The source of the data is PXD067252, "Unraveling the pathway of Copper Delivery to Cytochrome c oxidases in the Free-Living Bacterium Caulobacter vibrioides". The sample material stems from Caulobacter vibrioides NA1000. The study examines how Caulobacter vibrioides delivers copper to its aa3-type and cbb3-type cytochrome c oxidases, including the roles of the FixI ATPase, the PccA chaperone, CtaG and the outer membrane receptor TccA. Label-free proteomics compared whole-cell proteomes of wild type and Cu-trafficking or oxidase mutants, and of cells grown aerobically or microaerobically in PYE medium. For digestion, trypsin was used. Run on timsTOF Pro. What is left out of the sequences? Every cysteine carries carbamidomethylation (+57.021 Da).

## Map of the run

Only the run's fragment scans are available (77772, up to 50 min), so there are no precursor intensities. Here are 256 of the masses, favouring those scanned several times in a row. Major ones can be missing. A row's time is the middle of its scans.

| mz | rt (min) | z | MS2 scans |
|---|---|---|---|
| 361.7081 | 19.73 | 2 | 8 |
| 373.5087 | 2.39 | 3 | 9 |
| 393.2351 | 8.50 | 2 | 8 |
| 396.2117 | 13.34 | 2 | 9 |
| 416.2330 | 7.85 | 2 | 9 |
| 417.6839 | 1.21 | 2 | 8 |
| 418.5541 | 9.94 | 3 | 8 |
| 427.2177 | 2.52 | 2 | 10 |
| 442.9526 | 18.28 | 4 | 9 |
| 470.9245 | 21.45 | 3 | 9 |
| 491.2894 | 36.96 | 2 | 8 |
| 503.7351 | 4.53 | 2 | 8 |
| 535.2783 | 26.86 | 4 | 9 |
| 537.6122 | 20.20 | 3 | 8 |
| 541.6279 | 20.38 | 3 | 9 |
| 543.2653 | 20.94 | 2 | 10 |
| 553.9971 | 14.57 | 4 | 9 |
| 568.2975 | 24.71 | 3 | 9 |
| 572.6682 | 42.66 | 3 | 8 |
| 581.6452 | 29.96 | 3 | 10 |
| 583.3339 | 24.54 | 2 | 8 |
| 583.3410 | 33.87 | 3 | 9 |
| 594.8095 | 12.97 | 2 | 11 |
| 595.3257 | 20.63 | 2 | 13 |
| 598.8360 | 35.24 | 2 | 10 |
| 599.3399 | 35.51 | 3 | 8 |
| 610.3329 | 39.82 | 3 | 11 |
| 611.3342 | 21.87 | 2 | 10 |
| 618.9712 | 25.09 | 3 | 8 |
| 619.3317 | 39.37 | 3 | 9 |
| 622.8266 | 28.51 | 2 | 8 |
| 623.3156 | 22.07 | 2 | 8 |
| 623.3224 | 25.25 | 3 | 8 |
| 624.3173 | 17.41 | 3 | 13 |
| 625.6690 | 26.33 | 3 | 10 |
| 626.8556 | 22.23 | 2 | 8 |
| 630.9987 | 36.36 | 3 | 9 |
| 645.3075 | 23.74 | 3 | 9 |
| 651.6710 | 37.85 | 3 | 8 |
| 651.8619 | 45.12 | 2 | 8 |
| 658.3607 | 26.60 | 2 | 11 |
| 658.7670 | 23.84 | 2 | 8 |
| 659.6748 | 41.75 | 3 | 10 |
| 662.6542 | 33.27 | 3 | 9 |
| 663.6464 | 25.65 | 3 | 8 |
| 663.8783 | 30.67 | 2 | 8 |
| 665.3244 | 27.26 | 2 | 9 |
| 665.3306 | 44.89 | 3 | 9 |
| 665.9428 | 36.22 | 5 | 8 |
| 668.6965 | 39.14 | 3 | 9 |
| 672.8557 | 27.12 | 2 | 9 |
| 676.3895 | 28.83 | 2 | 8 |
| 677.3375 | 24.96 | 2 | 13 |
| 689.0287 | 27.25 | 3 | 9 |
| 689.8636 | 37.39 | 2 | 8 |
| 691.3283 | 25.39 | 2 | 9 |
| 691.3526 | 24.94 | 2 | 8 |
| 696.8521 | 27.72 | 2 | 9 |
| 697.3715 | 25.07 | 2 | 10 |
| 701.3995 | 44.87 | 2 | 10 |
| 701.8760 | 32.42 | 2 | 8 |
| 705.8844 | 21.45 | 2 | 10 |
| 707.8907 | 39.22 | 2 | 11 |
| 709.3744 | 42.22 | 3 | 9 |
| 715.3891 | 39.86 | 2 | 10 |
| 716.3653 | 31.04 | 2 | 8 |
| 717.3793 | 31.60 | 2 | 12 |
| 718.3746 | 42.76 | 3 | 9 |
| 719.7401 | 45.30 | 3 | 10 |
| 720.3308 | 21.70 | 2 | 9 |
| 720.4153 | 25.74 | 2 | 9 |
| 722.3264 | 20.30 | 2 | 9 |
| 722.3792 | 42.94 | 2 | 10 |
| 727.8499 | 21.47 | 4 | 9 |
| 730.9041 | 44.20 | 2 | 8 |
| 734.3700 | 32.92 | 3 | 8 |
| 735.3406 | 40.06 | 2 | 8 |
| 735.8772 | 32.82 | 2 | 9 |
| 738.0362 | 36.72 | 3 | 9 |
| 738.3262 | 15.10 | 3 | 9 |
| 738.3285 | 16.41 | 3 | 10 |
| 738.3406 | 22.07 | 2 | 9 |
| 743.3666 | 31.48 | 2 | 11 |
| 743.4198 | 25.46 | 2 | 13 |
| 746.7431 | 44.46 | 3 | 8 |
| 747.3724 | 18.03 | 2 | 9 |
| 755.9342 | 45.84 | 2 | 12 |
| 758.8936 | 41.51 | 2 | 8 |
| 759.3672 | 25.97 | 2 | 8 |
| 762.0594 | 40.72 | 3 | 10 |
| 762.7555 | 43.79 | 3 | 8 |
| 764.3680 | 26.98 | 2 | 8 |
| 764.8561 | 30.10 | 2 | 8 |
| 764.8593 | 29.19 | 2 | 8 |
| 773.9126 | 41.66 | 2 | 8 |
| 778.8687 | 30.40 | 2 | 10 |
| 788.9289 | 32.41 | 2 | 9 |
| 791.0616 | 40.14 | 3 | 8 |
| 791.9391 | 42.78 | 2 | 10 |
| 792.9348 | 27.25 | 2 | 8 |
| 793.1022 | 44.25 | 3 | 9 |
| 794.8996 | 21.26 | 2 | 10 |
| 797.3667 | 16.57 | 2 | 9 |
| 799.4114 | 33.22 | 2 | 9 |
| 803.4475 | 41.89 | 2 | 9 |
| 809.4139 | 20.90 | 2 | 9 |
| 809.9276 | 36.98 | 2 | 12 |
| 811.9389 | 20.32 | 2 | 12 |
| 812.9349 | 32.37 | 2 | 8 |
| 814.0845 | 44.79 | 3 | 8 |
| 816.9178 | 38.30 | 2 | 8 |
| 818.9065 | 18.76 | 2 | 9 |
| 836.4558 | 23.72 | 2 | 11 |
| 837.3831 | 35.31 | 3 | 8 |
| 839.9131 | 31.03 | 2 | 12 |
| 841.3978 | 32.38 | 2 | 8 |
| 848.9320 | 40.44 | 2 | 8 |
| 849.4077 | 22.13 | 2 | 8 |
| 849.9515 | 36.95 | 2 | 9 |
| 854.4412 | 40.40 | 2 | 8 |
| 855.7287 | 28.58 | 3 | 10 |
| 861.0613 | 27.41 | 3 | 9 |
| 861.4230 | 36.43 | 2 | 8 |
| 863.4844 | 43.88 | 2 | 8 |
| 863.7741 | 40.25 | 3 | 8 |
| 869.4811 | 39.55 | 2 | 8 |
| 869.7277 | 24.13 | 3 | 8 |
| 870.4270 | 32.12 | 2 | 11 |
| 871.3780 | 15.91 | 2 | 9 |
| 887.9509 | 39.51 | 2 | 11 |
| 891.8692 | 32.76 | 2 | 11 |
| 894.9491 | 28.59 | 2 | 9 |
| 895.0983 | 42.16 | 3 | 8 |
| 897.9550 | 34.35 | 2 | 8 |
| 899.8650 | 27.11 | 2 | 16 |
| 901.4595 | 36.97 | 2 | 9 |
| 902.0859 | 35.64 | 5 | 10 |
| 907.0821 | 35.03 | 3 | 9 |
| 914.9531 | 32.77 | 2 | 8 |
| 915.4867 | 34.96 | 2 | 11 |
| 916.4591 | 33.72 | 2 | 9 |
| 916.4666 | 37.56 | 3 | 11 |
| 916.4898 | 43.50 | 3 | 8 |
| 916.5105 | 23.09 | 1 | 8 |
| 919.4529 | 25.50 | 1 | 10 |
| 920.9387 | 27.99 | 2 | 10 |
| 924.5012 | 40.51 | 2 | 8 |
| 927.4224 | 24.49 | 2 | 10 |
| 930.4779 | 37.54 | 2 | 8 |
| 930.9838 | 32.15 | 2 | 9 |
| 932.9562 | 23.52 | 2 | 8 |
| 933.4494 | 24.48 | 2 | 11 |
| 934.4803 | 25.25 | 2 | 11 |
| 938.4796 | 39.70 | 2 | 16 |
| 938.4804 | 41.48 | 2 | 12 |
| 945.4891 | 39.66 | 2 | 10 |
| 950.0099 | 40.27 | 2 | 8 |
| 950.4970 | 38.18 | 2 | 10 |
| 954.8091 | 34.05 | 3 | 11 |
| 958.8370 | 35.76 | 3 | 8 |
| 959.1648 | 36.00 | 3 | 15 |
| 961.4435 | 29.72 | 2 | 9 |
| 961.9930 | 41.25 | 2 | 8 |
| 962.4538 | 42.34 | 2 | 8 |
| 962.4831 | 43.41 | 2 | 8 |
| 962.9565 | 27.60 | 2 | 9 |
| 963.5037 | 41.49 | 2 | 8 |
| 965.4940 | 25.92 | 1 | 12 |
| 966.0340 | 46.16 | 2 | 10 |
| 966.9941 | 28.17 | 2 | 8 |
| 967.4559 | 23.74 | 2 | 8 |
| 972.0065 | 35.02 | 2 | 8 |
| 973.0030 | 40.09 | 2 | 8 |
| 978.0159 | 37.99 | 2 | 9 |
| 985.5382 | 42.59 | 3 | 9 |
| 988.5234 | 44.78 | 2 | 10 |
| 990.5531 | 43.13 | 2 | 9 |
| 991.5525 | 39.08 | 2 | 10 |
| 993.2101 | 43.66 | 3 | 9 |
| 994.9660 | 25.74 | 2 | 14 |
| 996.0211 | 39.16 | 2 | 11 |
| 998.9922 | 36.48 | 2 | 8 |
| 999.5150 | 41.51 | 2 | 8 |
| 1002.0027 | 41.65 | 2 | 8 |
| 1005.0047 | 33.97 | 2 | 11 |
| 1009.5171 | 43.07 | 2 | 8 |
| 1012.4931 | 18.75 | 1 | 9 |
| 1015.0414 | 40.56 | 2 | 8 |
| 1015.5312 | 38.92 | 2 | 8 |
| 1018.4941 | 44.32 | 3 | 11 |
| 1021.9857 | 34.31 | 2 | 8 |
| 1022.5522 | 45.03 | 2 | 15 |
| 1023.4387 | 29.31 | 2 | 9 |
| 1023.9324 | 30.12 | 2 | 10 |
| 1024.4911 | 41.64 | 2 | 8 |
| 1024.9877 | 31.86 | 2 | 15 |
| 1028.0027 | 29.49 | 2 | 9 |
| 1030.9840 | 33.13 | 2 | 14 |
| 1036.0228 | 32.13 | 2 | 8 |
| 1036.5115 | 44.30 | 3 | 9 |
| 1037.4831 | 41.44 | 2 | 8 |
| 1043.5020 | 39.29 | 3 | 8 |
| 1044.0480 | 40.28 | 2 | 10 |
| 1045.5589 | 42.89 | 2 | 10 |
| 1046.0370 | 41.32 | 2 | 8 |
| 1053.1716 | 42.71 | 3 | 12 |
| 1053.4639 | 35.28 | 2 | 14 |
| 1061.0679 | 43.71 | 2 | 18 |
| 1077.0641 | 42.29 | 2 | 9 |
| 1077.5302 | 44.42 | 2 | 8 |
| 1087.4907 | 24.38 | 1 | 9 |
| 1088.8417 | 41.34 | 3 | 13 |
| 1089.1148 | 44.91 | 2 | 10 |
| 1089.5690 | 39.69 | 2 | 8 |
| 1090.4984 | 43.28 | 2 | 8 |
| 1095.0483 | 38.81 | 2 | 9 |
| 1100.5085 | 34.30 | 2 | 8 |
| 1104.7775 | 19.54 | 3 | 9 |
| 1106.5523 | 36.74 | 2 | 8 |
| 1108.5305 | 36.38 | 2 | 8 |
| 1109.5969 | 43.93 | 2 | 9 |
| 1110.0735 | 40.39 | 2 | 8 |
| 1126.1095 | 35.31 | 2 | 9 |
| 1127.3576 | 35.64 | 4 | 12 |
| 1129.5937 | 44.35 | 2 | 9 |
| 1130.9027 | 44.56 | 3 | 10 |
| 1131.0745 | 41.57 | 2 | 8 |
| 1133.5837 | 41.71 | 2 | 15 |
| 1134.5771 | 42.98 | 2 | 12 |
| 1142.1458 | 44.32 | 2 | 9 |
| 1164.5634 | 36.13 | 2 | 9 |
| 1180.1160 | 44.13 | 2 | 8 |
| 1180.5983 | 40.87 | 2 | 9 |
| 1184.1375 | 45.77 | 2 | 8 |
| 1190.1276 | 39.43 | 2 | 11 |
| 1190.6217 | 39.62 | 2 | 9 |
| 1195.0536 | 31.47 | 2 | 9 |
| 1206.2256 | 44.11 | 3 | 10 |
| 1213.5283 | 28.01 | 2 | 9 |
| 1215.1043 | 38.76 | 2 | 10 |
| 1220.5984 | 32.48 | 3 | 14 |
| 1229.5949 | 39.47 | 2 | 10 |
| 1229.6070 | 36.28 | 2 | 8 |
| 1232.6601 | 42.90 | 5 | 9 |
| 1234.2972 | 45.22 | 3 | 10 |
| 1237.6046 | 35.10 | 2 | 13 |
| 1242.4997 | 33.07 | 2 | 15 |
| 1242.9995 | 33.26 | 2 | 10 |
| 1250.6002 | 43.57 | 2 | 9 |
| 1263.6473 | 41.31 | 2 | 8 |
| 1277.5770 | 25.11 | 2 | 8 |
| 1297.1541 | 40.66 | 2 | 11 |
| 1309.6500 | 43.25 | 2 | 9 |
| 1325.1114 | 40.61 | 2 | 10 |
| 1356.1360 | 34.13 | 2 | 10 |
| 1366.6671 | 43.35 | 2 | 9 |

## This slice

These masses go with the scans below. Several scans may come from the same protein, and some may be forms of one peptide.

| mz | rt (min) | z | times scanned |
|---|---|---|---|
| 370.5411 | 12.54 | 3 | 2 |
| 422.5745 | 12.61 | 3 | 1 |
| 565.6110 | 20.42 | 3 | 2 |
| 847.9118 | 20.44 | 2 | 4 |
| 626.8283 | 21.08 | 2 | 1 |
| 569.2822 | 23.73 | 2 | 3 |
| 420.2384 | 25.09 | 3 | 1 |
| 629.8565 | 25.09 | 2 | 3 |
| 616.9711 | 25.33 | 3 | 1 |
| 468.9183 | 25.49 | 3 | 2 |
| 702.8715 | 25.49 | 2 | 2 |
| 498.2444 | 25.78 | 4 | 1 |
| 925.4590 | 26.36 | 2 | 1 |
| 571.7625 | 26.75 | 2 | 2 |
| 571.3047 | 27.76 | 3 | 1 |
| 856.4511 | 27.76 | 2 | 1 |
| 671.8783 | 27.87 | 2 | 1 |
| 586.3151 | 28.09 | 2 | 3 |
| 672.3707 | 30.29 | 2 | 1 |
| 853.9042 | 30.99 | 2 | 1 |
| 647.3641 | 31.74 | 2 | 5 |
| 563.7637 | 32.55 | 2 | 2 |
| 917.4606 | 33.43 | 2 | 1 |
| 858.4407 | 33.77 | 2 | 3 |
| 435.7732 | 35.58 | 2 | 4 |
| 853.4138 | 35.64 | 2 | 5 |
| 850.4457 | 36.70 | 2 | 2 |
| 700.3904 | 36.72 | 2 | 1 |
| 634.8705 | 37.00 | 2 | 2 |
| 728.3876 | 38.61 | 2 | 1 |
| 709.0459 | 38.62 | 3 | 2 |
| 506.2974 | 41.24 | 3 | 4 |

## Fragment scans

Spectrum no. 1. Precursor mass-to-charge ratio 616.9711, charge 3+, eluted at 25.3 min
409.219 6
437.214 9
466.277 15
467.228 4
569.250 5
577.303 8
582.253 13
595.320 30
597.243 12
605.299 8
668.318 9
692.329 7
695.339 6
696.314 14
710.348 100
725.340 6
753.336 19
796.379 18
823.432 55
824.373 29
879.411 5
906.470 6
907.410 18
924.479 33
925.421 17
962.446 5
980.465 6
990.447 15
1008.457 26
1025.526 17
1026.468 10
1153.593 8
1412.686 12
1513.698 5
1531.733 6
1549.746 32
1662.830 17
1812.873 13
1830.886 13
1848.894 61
First choice: GELHCVGATTLDEYRK, probability 99%
Source protein: Chaperone protein ClpB (clpB, Q9A9T4)
Ions assigned: y5+ at 710.348, p+ at 1848.894, y6+ at 823.432, y7+ at 924.479, y13+ at 1549.746, y4+ at 595.320, b8+ at 824.373, b10-H2O+ at 1008.457, b7+ at 753.336, a8+ at 796.379, b9-H2O+ at 907.410, y14+ at 1662.830, b9+ at 925.421, y8+ at 1025.526, y3+ at 466.277, b6+ at 696.314, y12+ at 1412.686, b5+ at 597.243, b10+ at 1026.468, b4+ at 437.214, a6+ at 668.318, y10+ at 1153.593, a4+ at 409.219, y7-H2O+ at 906.470, a7+ at 725.340, y13-H2O+ at 1531.733, a5+ at 569.250

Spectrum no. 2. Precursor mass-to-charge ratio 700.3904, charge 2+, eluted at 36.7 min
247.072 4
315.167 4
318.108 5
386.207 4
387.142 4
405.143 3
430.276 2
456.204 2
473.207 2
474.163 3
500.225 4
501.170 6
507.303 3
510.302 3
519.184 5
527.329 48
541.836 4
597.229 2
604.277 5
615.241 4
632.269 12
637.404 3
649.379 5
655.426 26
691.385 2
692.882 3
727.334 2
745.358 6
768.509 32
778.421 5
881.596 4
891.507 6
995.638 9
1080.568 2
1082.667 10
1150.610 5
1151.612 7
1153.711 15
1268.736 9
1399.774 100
First choice: MDASNLLKPALAR, probability 99%
Source protein: Chaperone protein ClpB (clpB, Q9A9T4)
Ions assigned: p+ at 1399.774, y5+ at 527.329, y7+ at 768.509, y6+ at 655.426, y11+ at 1153.711, b6+ at 632.269, y10+ at 1082.667, y9+ at 995.638, y12+ at 1268.736, b5-H2O+ at 501.170, b7+ at 745.358, b5+ at 519.184, a6+ at 604.277, b3+ at 318.108, y8+ at 881.596, b2+ at 247.072, b6-NH3+ at 615.241, int. SNL at 315.167, y10++ at 541.836, y5-NH3+ at 510.302, b4+ at 405.143, y4+ at 430.276, b7-H2O+ at 727.334, p-H2O++ at 691.385

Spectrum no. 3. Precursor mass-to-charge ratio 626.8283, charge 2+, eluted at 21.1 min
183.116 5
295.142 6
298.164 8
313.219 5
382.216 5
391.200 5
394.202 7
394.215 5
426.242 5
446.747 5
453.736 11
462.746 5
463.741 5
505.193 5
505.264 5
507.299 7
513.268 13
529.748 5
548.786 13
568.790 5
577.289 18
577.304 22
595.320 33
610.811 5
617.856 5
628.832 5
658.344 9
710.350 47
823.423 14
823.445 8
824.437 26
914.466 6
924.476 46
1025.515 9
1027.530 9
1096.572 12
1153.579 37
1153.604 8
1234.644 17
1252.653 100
Against scan 1, the neutral mass is about 596.25 Da lighter. Recurring here: scan 1's y4+, y5+, y6+, y7+, y8+ and y10+.
First choice: VGATTLDEYRK, probability 99%
Source protein: Chaperone protein ClpB (clpB, Q9A9T4)
Ions assigned: p+ at 1252.653, y5+ at 710.350, y7+ at 924.476, y10+ at 1153.579, y4+ at 595.320, y4-H2O+ at 577.304, y10++ at 577.289, y6+ at 823.423, y8++ at 513.268, y9++ at 548.786, y9+ at 1096.572, y7-H2O++ at 453.736, b7+ at 658.344, y8+ at 1025.515, y7++ at 462.746, y10-NH3++ at 568.790

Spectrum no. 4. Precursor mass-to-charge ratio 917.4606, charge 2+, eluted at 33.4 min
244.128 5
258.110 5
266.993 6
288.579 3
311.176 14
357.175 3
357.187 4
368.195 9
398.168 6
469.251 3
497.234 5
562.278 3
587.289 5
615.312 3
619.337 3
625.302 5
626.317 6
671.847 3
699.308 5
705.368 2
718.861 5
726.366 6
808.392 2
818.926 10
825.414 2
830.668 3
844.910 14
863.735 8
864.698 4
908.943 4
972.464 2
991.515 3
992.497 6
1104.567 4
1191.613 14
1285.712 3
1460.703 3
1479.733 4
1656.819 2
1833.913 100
First choice: EAGVSAQSLETAANAMRK, probability 90%
Source protein: Chaperone protein ClpB (clpB, Q9A9T4)
Ions assigned: p+ at 1833.913, y11+ at 1191.613, b6-H2O+ at 497.234, b7-H2O+ at 625.302, b3+ at 258.110, p-NH3++ at 908.943, y10+ at 1104.567, y5+ at 619.337, y9+ at 991.515, b4+ at 357.175, y14-NH3+ at 1460.703, b10+ at 972.464, b9-H2O+ at 825.414

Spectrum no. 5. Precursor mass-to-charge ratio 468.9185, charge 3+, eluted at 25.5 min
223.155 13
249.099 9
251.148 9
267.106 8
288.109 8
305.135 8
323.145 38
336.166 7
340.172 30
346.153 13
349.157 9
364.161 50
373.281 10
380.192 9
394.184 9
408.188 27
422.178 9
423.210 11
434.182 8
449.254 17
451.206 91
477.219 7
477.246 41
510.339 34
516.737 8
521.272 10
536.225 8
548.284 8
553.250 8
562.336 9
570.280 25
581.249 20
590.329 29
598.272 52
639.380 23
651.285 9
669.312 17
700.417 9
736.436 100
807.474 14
First choice: GHQQFAPEHILK, probability 99%
Source protein: Chaperone protein ClpB (clpB, Q9A9T4)
Ions assigned: y6+ at 736.436, b4+ at 451.206, b5+ at 598.272, int. PEH at 364.161, int. PEHI at 477.246, b3+ at 323.145, y4+ at 510.339, int. PEHIL at 590.329, a5+ at 570.280, y5+ at 639.380, b5-NH3+ at 581.249, b6+ at 669.312, y7+ at 807.474, int. HI-CO at 223.155, int. PEH-H2O at 346.153, a4+ at 423.210, y3+ at 373.281, int. EH-H2O at 249.099, int. HQQ at 394.184, int. EHI at 380.192, int. HI at 251.148, b9++ at 516.737, int. EH at 267.106, b4-NH3+ at 434.182, b3-H2O+ at 305.135

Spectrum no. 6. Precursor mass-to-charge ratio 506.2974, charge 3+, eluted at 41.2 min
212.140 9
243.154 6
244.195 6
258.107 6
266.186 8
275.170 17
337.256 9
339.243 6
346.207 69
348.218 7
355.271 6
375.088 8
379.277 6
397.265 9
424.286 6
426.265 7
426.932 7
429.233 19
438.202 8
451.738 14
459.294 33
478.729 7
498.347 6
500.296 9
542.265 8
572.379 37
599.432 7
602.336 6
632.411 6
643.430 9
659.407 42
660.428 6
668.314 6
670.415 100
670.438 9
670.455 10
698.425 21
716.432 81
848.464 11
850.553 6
First choice: KLLSLDMGSLIAGAK, probability 99%
Source protein: Chaperone protein ClpB (clpB, Q9A9T4)
Ions assigned: b6+ at 670.415, y8+ at 716.432, y4+ at 346.207, y7+ at 659.407, y6+ at 572.379, y5+ at 459.294, y8-H2O+ at 698.425, int. LSLD at 429.233, y3+ at 275.170, p-H2O+++ at 500.296, b3+ at 355.271

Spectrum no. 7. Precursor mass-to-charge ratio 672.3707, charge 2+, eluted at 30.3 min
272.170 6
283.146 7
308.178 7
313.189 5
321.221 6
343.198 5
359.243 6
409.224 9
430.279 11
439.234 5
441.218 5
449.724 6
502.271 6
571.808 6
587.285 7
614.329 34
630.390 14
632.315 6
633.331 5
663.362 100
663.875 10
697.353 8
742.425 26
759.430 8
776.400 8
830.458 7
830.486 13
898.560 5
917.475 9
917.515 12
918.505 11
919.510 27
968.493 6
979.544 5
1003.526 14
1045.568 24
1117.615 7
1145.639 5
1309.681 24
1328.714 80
First choice: QAVQSAQ[Deamidated]SLALAR, probability 98%
Source protein: Chaperone protein ClpB (clpB, Q9A9T4)
Ions assigned: p-H2O++ at 663.362, y10+ at 1045.568, y6+ at 630.390, y8+ at 830.486, y9+ at 917.515, y4+ at 430.279, b4-H2O+ at 409.224, y7+ at 759.430, y3+ at 359.243

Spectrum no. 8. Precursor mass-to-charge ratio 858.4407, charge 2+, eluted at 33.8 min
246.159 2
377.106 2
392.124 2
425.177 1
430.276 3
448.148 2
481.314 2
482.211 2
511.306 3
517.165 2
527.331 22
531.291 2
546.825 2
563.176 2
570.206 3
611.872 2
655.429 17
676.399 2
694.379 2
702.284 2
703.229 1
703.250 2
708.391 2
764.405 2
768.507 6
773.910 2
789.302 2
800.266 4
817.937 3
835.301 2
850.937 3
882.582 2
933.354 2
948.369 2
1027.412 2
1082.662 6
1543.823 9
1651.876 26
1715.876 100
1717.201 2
Compared with scan 2, this peptide measures about 316.10 Da heavier. Shared peaks include scan 2's y4+, y5+, y6+, y7+ and y10+. Shifted by that mass: scan 2's b2+ to 563.176 (b6+ here), b5+ to 835.301 (b9+ here), b6+ to 948.369 (b10+ here).
First choice: GDGAM[Oxidation]DASNLLKPALAR, probability 99%
Source protein: Chaperone protein ClpB (clpB, Q9A9T4)
Ions assigned: p+ at 1715.876, y5+ at 527.331, y6+ at 655.429, y15+ at 1543.823, y7+ at 768.507, y10+ at 1082.662, y4+ at 430.276, b10+ at 948.369, b5+ at 448.148, b9+ at 835.301, b6+ at 563.176, y13++ at 708.391, y2+ at 246.159, b8-H2O+ at 703.229

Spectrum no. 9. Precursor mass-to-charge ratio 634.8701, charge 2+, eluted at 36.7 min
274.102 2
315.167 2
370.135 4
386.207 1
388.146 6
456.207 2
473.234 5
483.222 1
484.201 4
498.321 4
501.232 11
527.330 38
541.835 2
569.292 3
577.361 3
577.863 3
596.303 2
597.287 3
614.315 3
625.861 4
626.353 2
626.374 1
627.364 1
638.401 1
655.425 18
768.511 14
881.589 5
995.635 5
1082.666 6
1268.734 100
Relative to scan 2, the neutral mass is about 131.04 Da lighter. Shared peaks include that scan's y5+, y6+, y7+, y8+, y9+, y10+ and y10++. Moved by the same mass: that scan's b4+ to 274.102 (b3+ here), b5+ to 388.146 (b4+ here), b6+ to 501.232 (b5+ here), b7+ to 614.315 (b6+ here).
First choice: DASNLLKPALAR, probability 99%
Source protein: Chaperone protein ClpB (clpB, Q9A9T4)
Ions assigned: p+ at 1268.734, y5+ at 527.330, y6+ at 655.425, y7+ at 768.511, b5+ at 501.232, b4+ at 388.146, y10+ at 1082.666, y9+ at 995.635, a5+ at 473.234, y8+ at 881.589, p-H2O++ at 625.861, b5-NH3+ at 484.201, b4-H2O+ at 370.135, y9++ at 498.321, b6-NH3+ at 597.287, b6+ at 614.315, y11++ isotope at 577.863, y11++ at 577.361, y10++ at 541.835, p-NH3++ at 626.353, b6-H2O+ at 596.303, int. SNL at 315.167, b3+ at 274.102, y6-NH3+ at 638.401, b5-H2O+ at 483.222

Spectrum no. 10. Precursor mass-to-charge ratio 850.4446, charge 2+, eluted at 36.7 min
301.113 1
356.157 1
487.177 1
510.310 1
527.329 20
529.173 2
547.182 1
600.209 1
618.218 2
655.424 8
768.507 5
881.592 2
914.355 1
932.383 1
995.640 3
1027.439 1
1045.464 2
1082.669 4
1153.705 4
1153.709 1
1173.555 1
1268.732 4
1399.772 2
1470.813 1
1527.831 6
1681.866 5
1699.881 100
Compared with scan 8, the neutral mass is about 15.99 Da lighter. Recurring here: scan 8's y5+, y6+, y7+ and y10+. Moved by the same mass: scan 8's b6+ to 547.182, b10+ to 932.383, y15+ to 1527.831.
First choice: GDGAMDASNLLKPALAR, probability 99%
Source protein: Chaperone protein ClpB (clpB, Q9A9T4)
Ions assigned: p+ at 1699.881, y5+ at 527.329, y6+ at 655.424, y15+ at 1527.831, y7+ at 768.507, y12+ at 1268.732, y10+ at 1082.669, y11+ at 1153.705, y9+ at 995.640, b7+ at 618.218, y13+ at 1399.772, y8+ at 881.592, b11+ at 1045.464, b6-H2O+ at 529.173, b10+ at 932.383, b12+ at 1173.555, b6+ at 547.182, b4+ at 301.113, b7-H2O+ at 600.209, y14+ at 1470.813

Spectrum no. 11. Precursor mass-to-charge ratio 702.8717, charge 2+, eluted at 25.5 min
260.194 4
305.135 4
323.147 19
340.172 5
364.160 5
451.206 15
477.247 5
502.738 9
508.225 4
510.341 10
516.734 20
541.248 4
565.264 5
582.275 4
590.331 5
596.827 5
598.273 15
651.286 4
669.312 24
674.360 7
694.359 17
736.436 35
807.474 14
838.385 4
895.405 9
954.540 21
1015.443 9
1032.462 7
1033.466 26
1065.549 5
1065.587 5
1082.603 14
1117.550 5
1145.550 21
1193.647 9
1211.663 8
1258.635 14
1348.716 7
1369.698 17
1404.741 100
Same neutral mass as scan 5, at another charge and at about the same time. Recurring here: that scan's b3+, b4+, b5+, b6+, b9++, y4+, y6+ and y7+.
First choice: GHQQFAPEHILK, probability 99%
Source protein: Chaperone protein ClpB (clpB, Q9A9T4)
Ions assigned: p+ at 1404.741, y6+ at 736.436, b6+ at 669.312, b10+ at 1145.550, y8+ at 954.540, b9++ at 516.734, b3+ at 323.147, p-NH3++ at 694.359, b5+ at 598.273, b4+ at 451.206, y9+ at 1082.603, y7+ at 807.474, b11+ at 1258.635, y4+ at 510.341, b8+ at 895.405, b9-NH3+ at 1015.443, b9+ at 1032.462, y11++ at 674.360, a10+ at 1117.550, int. PEH at 364.160, int. PEHI at 477.247, int. PEHIL at 590.331, y10-H2O++ at 596.827, b3-H2O+ at 305.135, b9-NH3++ at 508.225, y2+ at 260.194, int. HQQF at 541.248

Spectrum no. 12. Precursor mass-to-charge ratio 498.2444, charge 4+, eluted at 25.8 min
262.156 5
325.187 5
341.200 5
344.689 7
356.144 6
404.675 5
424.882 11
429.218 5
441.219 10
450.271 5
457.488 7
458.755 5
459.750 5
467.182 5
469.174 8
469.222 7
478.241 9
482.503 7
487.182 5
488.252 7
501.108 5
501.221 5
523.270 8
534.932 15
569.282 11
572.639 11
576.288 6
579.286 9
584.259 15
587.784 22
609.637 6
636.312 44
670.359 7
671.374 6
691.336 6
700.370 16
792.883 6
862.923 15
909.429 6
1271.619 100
First choice: M[Oxidation]QIDSKPEELDEIDRR, probability 90%
Source protein: Chaperone protein ClpB (clpB, Q9A9T4)
Ions assigned: y10+ at 1271.619, y10++ at 636.312, y9++ at 587.784, y11++ at 700.370, y8++ at 523.270, y5-H2O+ at 670.359, y5++ at 344.689, int. PEE at 356.144, y13-NH3++ at 792.883, b4-NH3+ at 487.182, b3-CH4SO+ at 325.187, y3-NH3+ at 429.218

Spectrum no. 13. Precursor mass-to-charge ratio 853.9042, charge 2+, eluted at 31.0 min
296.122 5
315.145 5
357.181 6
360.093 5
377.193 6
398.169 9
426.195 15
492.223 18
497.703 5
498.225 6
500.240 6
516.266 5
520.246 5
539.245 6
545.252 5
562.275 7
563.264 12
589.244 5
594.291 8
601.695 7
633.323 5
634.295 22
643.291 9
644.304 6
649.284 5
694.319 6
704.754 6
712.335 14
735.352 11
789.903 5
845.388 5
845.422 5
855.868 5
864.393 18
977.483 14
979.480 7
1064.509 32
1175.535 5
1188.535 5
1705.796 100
Compared with scan 4, the neutral mass is about 127.11 Da lighter. Shared peaks include that scan's b4+. Moved by the same mass: scan 4's y5+ to 492.223 (y4+ here), y9+ to 864.393 (y8+ here), y11+ to 1064.509 (y10+ here).
First choice: EAGVSAQSLETAAN[Deamidated]AMR, probability 98%
Source protein: Chaperone protein ClpB (clpB, Q9A9T4)
Ions assigned: y10+ at 1064.509, y6+ at 634.295, y4+ at 492.223, y8+ at 864.393, b5-H2O+ at 426.195, y9+ at 977.483, b8-H2O+ at 712.335, y5+ at 563.264, y7+ at 735.352, y3+ at 377.193, b4+ at 357.181, y11-NH3+ at 1175.535, p-NH3++ at 845.388

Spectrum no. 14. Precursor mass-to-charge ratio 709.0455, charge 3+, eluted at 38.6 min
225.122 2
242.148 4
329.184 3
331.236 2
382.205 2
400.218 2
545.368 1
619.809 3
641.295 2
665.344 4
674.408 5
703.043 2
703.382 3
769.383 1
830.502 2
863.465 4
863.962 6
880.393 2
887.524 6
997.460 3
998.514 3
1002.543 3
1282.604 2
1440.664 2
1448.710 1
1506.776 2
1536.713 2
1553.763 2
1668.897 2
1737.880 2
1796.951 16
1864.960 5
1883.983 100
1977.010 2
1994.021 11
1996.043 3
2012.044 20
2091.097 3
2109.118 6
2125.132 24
First choice: IQSAGGRPDQLDGGVETLLAK, probability 99%
Source protein: Chaperone protein ClpB (clpB, Q9A9T4)
Ions assigned: y19+ at 1883.983, p+ at 2125.132, y20+ at 2012.044, y18+ at 1796.951, y20-H2O+ at 1994.021, y9+ at 887.524, y17++ isotope at 863.962, y6+ at 674.408, y17++ at 863.465, b2+ at 242.148, p-NH3+++ at 703.382, y10+ at 1002.543, b12++ at 619.809, b3+ at 329.184, b4+ at 400.218, b4-H2O+ at 382.205, y3+ at 331.236, p-H2O+++ at 703.043, y8+ at 830.502, y16+ at 1668.897, b2-NH3+ at 225.122, y5+ at 545.368

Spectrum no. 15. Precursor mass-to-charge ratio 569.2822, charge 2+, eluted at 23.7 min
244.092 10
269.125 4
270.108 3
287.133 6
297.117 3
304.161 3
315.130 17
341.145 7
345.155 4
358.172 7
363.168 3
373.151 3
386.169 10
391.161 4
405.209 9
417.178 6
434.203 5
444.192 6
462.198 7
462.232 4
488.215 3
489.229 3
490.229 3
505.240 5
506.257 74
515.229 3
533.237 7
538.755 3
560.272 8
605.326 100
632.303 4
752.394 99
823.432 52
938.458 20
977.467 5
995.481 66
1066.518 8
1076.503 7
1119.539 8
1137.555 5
First choice: AAGDAFVTTER, probability 99%
Source protein: Chaperone protein ClpB (clpB, Q9A9T4)
Ions assigned: y5+ at 605.326, y6+ at 752.394, y4+ at 506.257, y9+ at 995.481, y7+ at 823.432, y8+ at 938.458, b4+ at 315.130, int. AGD at 244.092, b5+ at 386.169, y3+ at 405.209, y10+ at 1066.518, p-H2O++ at 560.272, a5+ at 358.172, b6+ at 533.237, y2-NH3+ at 287.133, a6+ at 505.240, y9-H2O+ at 977.467, p+ at 1137.555, int. GDAF at 391.161, b7+ at 632.303, y4-NH3+ at 489.229, b4-H2O+ at 297.117, b6-H2O+ at 515.229, y2+ at 304.161

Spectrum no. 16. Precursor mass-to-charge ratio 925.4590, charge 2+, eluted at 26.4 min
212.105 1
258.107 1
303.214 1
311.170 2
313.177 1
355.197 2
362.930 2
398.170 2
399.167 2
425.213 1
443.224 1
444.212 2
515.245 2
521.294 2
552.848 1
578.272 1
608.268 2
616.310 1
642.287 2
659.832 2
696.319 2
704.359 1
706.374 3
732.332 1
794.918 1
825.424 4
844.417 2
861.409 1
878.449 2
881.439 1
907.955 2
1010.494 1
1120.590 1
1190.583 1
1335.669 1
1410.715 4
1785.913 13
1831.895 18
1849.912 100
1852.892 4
Against scan 13, the neutral mass is about 143.11 Da heavier. Moved by the same mass: scan 13's y5+ to 706.374 (y6+ here), y7+ to 878.449 (y8+ here), y9+ to 1120.590 (y10+ here).
First choice: EAGVSAQSLETAANAM[Oxidation]RK, probability 90%
Source protein: Chaperone protein ClpB (clpB, Q9A9T4)
Ions assigned: p+ at 1849.912, y16++ at 825.424, y6+ at 706.374, b6+ at 515.245, b5+ at 444.212, y12-NH3++ at 659.832, y8+ at 878.449, y4+ at 521.294, y8-NH3+ at 861.409, y2+ at 303.214, y10+ at 1120.590, y12+ at 1335.669, y11-NH3+ at 1190.583, b3+ at 258.107

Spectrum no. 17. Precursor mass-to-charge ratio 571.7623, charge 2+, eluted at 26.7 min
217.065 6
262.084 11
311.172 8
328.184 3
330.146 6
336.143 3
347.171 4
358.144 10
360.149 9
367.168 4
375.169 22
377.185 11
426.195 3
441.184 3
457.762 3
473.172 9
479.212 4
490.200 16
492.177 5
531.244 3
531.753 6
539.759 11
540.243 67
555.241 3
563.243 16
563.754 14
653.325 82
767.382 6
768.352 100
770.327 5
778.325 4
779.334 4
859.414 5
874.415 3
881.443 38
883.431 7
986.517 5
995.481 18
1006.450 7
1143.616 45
First choice: M[Oxidation]NIDLYSDR, probability 99%
Source protein: Chaperone protein ClpB (clpB, Q9A9T4)
Ions assigned: y6+ at 768.352, y5+ at 653.325, y4+ at 540.243, y7+ at 881.443, b3+ at 375.169, y8+ at 995.481, b4+ at 490.200, p-NH3++ at 563.243, b2+ at 262.084, y3+ at 377.185, b3-NH3+ at 358.144, b4-NH3+ at 473.172, y3-NH3+ at 360.149, b3-CH4SO+ at 311.172, int. DLYS at 479.212, a3+ at 347.171

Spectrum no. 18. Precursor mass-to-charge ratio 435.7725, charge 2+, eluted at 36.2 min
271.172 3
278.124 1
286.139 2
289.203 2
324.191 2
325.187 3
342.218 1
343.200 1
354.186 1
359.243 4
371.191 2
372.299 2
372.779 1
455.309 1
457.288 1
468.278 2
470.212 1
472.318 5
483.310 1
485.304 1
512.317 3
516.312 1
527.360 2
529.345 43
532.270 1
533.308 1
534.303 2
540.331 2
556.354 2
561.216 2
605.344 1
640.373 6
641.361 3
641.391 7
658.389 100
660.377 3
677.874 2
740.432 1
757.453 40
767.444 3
First choice: IVEGLALR, probability 99%
Source protein: Chaperone protein ClpB (clpB, Q9A9T4)
Ions assigned: y6+ at 658.389, y5+ at 529.345, y7+ at 757.453, y6-H2O+ at 640.373, y4+ at 472.318, y3+ at 359.243, b5+ at 512.317, y2-NH3+ at 271.172, y6-NH3+ at 641.361, int. VEG at 286.139, b3-H2O+ at 324.191, int. EGLA at 371.191, y3-NH3+ at 342.218, y7-NH3+ at 740.432

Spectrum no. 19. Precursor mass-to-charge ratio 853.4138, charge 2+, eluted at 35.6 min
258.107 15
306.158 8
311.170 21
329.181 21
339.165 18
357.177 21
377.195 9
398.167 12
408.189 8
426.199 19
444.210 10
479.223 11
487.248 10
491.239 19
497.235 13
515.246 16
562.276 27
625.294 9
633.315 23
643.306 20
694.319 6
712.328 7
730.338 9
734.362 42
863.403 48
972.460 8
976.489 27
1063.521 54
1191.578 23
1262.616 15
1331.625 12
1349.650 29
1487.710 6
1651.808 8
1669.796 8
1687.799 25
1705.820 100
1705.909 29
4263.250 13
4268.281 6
Compared with scan 13, this peptide measures about 0.98 Da lighter. The peaks in common include scan 13's b4+ and y3+. Moved by the same mass: that scan's y4+ to 491.239, y5+ to 562.276, y6+ to 633.315, y7+ to 734.362, y8+ to 863.403.
First choice: EAGVSAQSLETAANAMR, probability 99%
Source protein: Chaperone protein ClpB (clpB, Q9A9T4)
Ions assigned: p+ at 1705.820, y10+ at 1063.521, y8+ at 863.403, y7+ at 734.362, y13+ at 1349.650, y5+ at 562.276, y9+ at 976.489, y6+ at 633.315, y11+ at 1191.578, a4+ at 329.181, b4+ at 357.177, b7+ at 643.306, b5-H2O+ at 426.199, y4+ at 491.239, b4-H2O+ at 339.165, b6+ at 515.246, b3+ at 258.107, y12+ at 1262.616, b6-H2O+ at 497.235, b5+ at 444.210, a6+ at 487.248, b7-H2O+ at 625.294, y3+ at 377.195, b8+ at 730.338, y2+ at 306.158, b10+ at 972.460, b8-H2O+ at 712.328

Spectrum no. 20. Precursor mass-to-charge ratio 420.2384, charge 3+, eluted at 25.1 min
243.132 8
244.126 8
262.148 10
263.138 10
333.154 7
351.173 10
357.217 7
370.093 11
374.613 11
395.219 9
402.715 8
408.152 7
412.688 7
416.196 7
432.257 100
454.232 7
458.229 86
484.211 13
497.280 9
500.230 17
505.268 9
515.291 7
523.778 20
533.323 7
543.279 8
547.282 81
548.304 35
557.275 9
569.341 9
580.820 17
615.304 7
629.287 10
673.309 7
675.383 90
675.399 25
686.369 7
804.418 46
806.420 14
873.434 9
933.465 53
First choice: VLLEEKDGLSR, probability 99%
Source protein: Chaperone protein ClpB (clpB, Q9A9T4)
Ions assigned: y4+ at 432.257, y6+ at 675.383, y8-H2O++ at 458.229, y5+ at 547.282, y8+ at 933.465, y7+ at 804.418, y9++ at 523.778, y2+ at 262.148, y7++ at 402.715, int. LE at 243.132

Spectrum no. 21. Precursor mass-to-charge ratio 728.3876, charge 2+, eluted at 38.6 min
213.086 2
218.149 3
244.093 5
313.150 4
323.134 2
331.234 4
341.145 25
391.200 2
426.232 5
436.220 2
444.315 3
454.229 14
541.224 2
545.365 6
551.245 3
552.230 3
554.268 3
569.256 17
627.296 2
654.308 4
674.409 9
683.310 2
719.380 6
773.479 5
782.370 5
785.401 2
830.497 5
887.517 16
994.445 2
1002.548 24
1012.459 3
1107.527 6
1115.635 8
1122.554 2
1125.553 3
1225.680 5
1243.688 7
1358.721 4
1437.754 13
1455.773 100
Compared with scan 14, this peptide measures about 669.35 Da lighter. Shared peaks include scan 14's y3+, y5+, y6+, y8+, y9+ and y10+.
First choice: PDQLDGGVETLLAK, probability 99%
Source protein: Chaperone protein ClpB (clpB, Q9A9T4)
Ions assigned: p+ at 1455.773, b3+ at 341.145, y10+ at 1002.548, b5+ at 569.256, y9+ at 887.517, b4+ at 454.229, y6+ at 674.409, y11+ at 1115.635, y12+ at 1243.688, b11-H2O+ at 1107.527, y5+ at 545.365, p-H2O++ at 719.380, b8+ at 782.370, int. DQ at 244.093, y12-H2O+ at 1225.680, y7+ at 773.479, y8+ at 830.497, a4+ at 426.232, y13+ at 1358.721, y3+ at 331.234, a3+ at 313.150, b5-NH3+ at 552.230, y4+ at 444.315, b10+ at 1012.459, b11+ at 1125.553, y2+ at 218.149, b5-H2O+ at 551.245, b7+ at 683.310, b10-H2O+ at 994.445, b3-H2O+ at 323.134, b4-H2O+ at 436.220, b2+ at 213.086

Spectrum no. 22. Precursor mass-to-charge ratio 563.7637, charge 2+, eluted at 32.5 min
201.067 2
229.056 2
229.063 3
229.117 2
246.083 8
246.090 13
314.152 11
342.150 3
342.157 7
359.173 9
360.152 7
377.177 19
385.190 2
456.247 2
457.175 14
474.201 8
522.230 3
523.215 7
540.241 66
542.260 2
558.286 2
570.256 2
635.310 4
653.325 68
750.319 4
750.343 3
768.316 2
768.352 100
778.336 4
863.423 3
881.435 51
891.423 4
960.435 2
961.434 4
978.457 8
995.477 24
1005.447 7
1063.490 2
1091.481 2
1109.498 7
Relative to scan 17, this peptide measures about 16.00 Da lighter. Recurring here: scan 17's y3+, y4+, y5+, y6+, y7+ and y8+. Moved by the same mass: that scan's b2+ to 246.090, b3+ to 359.173, b4+ to 474.201.
First choice: MNIDLYSDR, probability 99%
Source protein: Chaperone protein ClpB (clpB, Q9A9T4)
Ions assigned: y6+ at 768.352, y5+ at 653.325, y4+ at 540.241, y7+ at 881.435, y8+ at 995.477, y3+ at 377.177, b4-NH3+ at 457.175, b2+ at 246.090, b3+ at 359.173, b4+ at 474.201, y8-NH3+ at 978.457, y4-NH3+ at 523.215, y3-NH3+ at 360.152, y5-H2O+ at 635.310, b6+ at 750.343, y4-H2O+ at 522.230, b3-NH3+ at 342.150, b2-NH3+ at 229.063, y7-H2O+ at 863.423, int. ID at 229.117, int. NIDL at 456.247, b5-NH3+ at 570.256

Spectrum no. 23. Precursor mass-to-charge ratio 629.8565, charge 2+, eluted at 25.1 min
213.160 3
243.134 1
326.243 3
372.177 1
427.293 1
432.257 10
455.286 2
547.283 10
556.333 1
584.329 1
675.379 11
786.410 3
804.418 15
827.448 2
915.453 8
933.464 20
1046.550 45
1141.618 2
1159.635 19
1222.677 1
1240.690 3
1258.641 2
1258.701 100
Same neutral mass as scan 20, in a different charge state and at about the same time. Recurring here: scan 20's y4+, y5+, y6+, y7+ and y8+.
First choice: VLLEEKDGLSR, probability 99%
Source protein: Chaperone protein ClpB (clpB, Q9A9T4)
Ions assigned: p+ at 1258.701, y9+ at 1046.550, y8+ at 933.464, y10+ at 1159.635, y7+ at 804.418, y6+ at 675.379, y4+ at 432.257, y5+ at 547.283, y8-H2O+ at 915.453, b3+ at 326.243, y7-H2O+ at 786.410, b2+ at 213.160, b4+ at 455.286, b7+ at 827.448, y10-H2O+ at 1141.618, int. LEE at 372.177, a4+ at 427.293, a5+ at 556.333, b5+ at 584.329, int. LE at 243.134

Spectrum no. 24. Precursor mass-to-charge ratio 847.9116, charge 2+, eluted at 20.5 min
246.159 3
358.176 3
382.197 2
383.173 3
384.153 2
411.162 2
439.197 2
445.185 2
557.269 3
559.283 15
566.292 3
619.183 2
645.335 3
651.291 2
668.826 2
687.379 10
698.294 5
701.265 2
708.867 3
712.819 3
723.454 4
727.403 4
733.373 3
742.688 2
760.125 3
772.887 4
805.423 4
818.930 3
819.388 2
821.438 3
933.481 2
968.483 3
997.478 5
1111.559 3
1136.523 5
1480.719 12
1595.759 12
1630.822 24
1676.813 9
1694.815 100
First choice: VDGAGGQLYM[Oxidation]KPDTAR, probability 90%
Source protein: Chaperone protein ClpB (clpB, Q9A9T4)
Ions assigned: p+ at 1694.815, y5+ at 559.283, y15+ at 1595.759, y14+ at 1480.719, y6+ at 687.379, y8+ at 997.478, y2+ at 246.159, y8-CH4SO+ at 933.481, b6-H2O+ at 439.197

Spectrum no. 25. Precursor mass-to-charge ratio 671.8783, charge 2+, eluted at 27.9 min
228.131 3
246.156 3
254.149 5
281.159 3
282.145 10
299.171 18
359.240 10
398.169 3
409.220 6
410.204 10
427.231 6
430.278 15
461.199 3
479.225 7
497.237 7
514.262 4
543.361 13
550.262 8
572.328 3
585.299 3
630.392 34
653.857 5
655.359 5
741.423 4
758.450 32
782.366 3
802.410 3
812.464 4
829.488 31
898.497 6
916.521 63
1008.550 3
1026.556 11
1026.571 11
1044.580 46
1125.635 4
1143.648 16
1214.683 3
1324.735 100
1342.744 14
Compared with scan 7, this peptide measures about 0.98 Da lighter. The peaks in common include that scan's y3+, y4+ and y6+. Moved by the same mass: scan 7's y7+ to 758.450, y8+ to 829.488, y9+ to 916.521, y10+ to 1044.580.
First choice: QAVQSAQSLALAR, probability 99%
Source protein: Chaperone protein ClpB (clpB, Q9A9T4)
Ions assigned: y9+ at 916.521, y10+ at 1044.580, y6+ at 630.392, y7+ at 758.450, y8+ at 829.488, b3+ at 299.171, y11+ at 1143.648, y4+ at 430.278, p+ at 1342.744, y5+ at 543.361, y10-H2O+ at 1026.571, b3-NH3+ at 282.145, y3+ at 359.240, b4-NH3+ at 410.204, b5-NH3+ at 497.237, b4+ at 427.231, b4-H2O+ at 409.220, y7-NH3+ at 741.423, b5+ at 514.262, y11-H2O+ at 1125.635, y8-NH3+ at 812.464, b3-H2O+ at 281.159, y2+ at 246.156, y12+ at 1214.683, b6+ at 585.299, y11++ at 572.328

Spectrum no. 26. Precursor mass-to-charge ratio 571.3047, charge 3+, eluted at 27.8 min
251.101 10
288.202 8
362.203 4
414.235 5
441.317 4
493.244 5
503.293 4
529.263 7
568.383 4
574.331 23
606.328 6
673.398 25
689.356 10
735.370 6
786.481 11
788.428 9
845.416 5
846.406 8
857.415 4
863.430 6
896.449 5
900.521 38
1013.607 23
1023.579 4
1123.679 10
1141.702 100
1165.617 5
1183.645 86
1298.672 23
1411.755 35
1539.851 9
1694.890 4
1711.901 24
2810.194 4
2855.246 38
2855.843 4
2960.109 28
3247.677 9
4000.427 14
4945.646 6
First choice: DGKLDPVIGRDEEIR, probability 90%
Source protein: Chaperone protein ClpB (clpB, Q9A9T4)
Ions assigned: y10+ at 1183.645, y12+ at 1411.755, p+ at 1711.901, y11+ at 1298.672, y13+ at 1539.851, y2+ at 288.202, b5+ at 529.263, b4+ at 414.235, y7-NH3+ at 857.415
Another precursor seems to contribute: KLNLVAQSIR (2+), giving y4+ at 503.293, b5+ at 568.383, y5+ at 574.331, y6+ at 673.398, y7+ at 786.481, y9+ at 1013.607

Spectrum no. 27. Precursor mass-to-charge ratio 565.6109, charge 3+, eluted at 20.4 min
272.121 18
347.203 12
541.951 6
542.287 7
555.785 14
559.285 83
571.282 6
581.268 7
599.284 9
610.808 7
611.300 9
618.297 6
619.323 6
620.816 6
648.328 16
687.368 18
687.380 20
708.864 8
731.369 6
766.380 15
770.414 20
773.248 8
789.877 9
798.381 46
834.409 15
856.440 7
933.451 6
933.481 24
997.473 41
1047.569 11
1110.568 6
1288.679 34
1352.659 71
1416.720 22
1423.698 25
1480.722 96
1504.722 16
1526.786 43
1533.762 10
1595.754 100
The same neutral mass as scan 24, in a different charge state and at about the same time. Recurring here: that scan's y5+, y6+, y8+, y14+ and y15+.
First choice: VDGAGGQLYM[Oxidation]KPDTAR, probability 99%
Source protein: Chaperone protein ClpB (clpB, Q9A9T4)
Ions assigned: y15+ at 1595.754, y14+ at 1480.722, y5+ at 559.285, y12+ at 1352.659, y15++ at 798.381, y8+ at 997.473, y13+ at 1423.698, y8-CH4SO+ at 933.481, y14-CH4SO+ at 1416.720, y6+ at 687.380, y7-CH4SO+ at 770.414, b3+ at 272.121, y11++ at 648.328, y15-CH4SO++ at 766.380, y7+ at 834.409, y9++ at 555.785, y3+ at 347.203, y15-NH3++ at 789.877, y10-NH3++ at 611.300, y10-H2O++ at 610.808, y9+ at 1110.568

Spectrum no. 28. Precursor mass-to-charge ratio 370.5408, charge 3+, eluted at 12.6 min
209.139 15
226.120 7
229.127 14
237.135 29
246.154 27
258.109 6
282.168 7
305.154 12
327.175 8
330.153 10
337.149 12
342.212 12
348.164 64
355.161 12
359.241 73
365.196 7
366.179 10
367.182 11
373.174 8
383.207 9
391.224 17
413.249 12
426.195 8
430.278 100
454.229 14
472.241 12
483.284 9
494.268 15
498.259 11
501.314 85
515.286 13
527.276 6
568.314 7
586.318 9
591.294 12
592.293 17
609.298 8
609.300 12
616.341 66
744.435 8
First choice: HVEKDAALAR, probability 99%
Source protein: Chaperone protein ClpB (clpB, Q9A9T4)
Ions assigned: y4+ at 430.278, y5+ at 501.314, y3+ at 359.241, y6+ at 616.341, b3-H2O+ at 348.164, b2+ at 237.135, y2+ at 246.154, b4+ at 494.268, a2+ at 209.139, y2-NH3+ at 229.127, y4-NH3+ at 413.249, b5-H2O+ at 591.294, b5++ at 305.154, int. VEKD at 472.241, int. EKD-H2O at 355.161, y3-NH3+ at 342.212, b7-H2O++ at 367.182, b3+ at 366.179, y7+ at 744.435, b5+ at 609.298, int. EKD at 373.174, int. DAA at 258.109

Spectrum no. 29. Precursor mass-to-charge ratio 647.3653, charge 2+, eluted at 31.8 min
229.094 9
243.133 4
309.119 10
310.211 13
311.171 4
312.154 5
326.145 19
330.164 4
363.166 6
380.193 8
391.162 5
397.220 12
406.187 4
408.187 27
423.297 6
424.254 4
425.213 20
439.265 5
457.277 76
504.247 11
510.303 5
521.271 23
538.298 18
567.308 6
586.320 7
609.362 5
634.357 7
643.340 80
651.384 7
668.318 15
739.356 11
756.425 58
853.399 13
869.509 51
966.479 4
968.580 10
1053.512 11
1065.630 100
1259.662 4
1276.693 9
First choice: NNPVLIGEPGVGK, probability 99%
Source protein: Chaperone protein ClpB (clpB, Q9A9T4)
Ions assigned: y11+ at 1065.630, y7+ at 643.340, y5+ at 457.277, y8+ at 756.425, y9+ at 869.509, b4-NH3+ at 408.187, b5-NH3+ at 521.271, b4+ at 425.213, b3+ at 326.145, b5+ at 538.298, int. PVL at 310.211, a4+ at 397.220, b3-NH3+ at 309.119, y10+ at 968.580, b2+ at 229.094, b6-NH3+ at 634.357, b6+ at 651.384, y6+ at 586.320, int. PVLI at 423.297, int. PVLIGE at 609.362, a5+ at 510.303, int. NPV at 311.171, int. NPVL at 424.254

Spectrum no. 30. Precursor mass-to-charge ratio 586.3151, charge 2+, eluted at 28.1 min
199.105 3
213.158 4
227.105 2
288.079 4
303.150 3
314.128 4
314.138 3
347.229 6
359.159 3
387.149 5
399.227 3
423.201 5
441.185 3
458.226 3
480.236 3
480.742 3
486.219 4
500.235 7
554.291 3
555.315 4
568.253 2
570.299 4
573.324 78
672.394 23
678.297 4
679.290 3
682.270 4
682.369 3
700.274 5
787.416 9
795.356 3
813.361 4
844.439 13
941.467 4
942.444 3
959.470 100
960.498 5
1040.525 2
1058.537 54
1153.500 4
First choice: IVN[Deamidated]GDVPESLK, probability 99%
Source protein: Chaperone protein ClpB (clpB, Q9A9T4)
Ions assigned: y9+ at 959.470, y5+ at 573.324, y10+ at 1058.537, y6+ at 672.394, y8+ at 844.439, y7+ at 787.416, b5+ at 500.235, y3+ at 347.229, int. VN[Deamidated]GD at 387.149, y5-H2O+ at 555.315, b2+ at 213.158, y9-H2O+ at 941.467, y9-NH3+ at 942.444, y9++ isotope at 480.742, y9++ at 480.236, y10-H2O+ at 1040.525

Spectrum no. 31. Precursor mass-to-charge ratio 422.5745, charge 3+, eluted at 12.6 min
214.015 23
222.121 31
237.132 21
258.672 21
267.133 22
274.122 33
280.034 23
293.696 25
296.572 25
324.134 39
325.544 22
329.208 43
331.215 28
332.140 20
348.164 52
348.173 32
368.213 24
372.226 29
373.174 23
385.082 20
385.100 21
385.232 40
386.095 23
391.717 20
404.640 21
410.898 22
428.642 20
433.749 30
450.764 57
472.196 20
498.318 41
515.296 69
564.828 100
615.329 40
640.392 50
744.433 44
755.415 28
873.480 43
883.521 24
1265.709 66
First choice: HVEKDAALARR, probability 99%
Source protein: Chaperone protein ClpB (clpB, Q9A9T4)
Ions assigned: y10++ at 564.828, y9++ at 515.296, y8++ at 450.764, b3-H2O+ at 348.164, y6-NH3+ at 640.392, y6++ at 329.208, y4-NH3+ at 498.318, y3-NH3+ at 385.232, y7-NH3+ at 755.415, y2+ at 331.215, y5++ at 293.696, y8-NH3+ at 883.521, b2+ at 237.132

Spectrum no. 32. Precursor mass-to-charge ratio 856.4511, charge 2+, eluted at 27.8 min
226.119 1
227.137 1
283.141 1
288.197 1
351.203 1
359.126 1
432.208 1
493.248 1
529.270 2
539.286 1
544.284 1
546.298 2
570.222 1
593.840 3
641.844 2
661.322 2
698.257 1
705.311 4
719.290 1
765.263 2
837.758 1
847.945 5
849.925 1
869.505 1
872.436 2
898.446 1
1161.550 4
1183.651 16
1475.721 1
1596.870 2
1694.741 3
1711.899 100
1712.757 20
First choice: DGKLDPVIGRDEEIR, probability 90%
Source protein: Chaperone protein ClpB (clpB, Q9A9T4)
Ions assigned: y10+ at 1183.651, p-NH3++ at 847.945, b5+ at 529.270, y14+ at 1596.870, y5+ at 661.322, y4+ at 546.298, b3-H2O+ at 283.141

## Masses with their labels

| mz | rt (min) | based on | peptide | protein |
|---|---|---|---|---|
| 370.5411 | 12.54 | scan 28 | HVEKDAALAR | clpB |
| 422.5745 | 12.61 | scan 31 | HVEKDAALARR | clpB |
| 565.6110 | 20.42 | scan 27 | VDGAGGQLYM[Oxidation]KPDTAR | clpB |
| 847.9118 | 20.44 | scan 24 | VDGAGGQLYM[Oxidation]KPDTAR | clpB |
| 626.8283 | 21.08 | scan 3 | VGATTLDEYRK | clpB |
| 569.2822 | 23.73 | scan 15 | AAGDAFVTTER | clpB |
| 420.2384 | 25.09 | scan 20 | VLLEEKDGLSR | clpB |
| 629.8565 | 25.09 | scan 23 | VLLEEKDGLSR | clpB |
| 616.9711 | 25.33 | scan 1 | GELHCVGATTLDEYRK | clpB |
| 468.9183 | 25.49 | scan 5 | GHQQFAPEHILK | clpB |
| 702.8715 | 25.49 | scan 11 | GHQQFAPEHILK | clpB |
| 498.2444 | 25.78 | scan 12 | M[Oxidation]QIDSKPEELDEIDRR | clpB |
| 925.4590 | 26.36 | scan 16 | EAGVSAQSLETAANAM[Oxidation]RK | clpB |
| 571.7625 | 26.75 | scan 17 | M[Oxidation]NIDLYSDR | clpB |
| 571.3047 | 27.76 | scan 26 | DGKLDPVIGRDEEIR | clpB |
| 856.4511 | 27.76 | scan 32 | DGKLDPVIGRDEEIR | clpB |
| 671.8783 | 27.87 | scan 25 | QAVQSAQSLALAR | clpB |
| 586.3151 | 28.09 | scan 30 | IVN[Deamidated]GDVPESLK | clpB |
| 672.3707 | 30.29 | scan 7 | QAVQSAQ[Deamidated]SLALAR | clpB |
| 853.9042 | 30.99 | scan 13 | EAGVSAQSLETAAN[Deamidated]AMR | clpB |
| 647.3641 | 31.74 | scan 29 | NNPVLIGEPGVGK | clpB |
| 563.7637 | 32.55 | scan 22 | MNIDLYSDR | clpB |
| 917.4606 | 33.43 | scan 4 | EAGVSAQSLETAANAMRK | clpB |
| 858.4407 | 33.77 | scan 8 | GDGAM[Oxidation]DASNLLKPALAR | clpB |
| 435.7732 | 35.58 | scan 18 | IVEGLALR | clpB |
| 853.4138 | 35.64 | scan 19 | EAGVSAQSLETAANAMR | clpB |
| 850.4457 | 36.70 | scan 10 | GDGAMDASNLLKPALAR | clpB |
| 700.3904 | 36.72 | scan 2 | MDASNLLKPALAR | clpB |
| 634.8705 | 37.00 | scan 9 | DASNLLKPALAR | clpB |
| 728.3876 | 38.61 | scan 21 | PDQLDGGVETLLAK | clpB |
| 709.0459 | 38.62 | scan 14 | IQSAGGRPDQLDGGVETLLAK | clpB |
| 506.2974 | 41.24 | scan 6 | KLLSLDMGSLIAGAK | clpB |

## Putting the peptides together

- Scans 1, 2, 3, 4, 5, 6, 7, 8, 9, 10, 11, 12, 13, 14, 15, 16, 17, 18, 19, 20, 21, 22, 23, 24, 25, 26, 27, 28, 29, 30, 31 and 32: 23 peptides of Chaperone protein ClpB (clpB, Q9A9T4). These scans cover residues 1-9, 12-47, 50-70, 74-89, 100-110, 128-145, 174-188, 200-212, 215-233, 236-250, 289-332 and 403-418 of its 859 residues.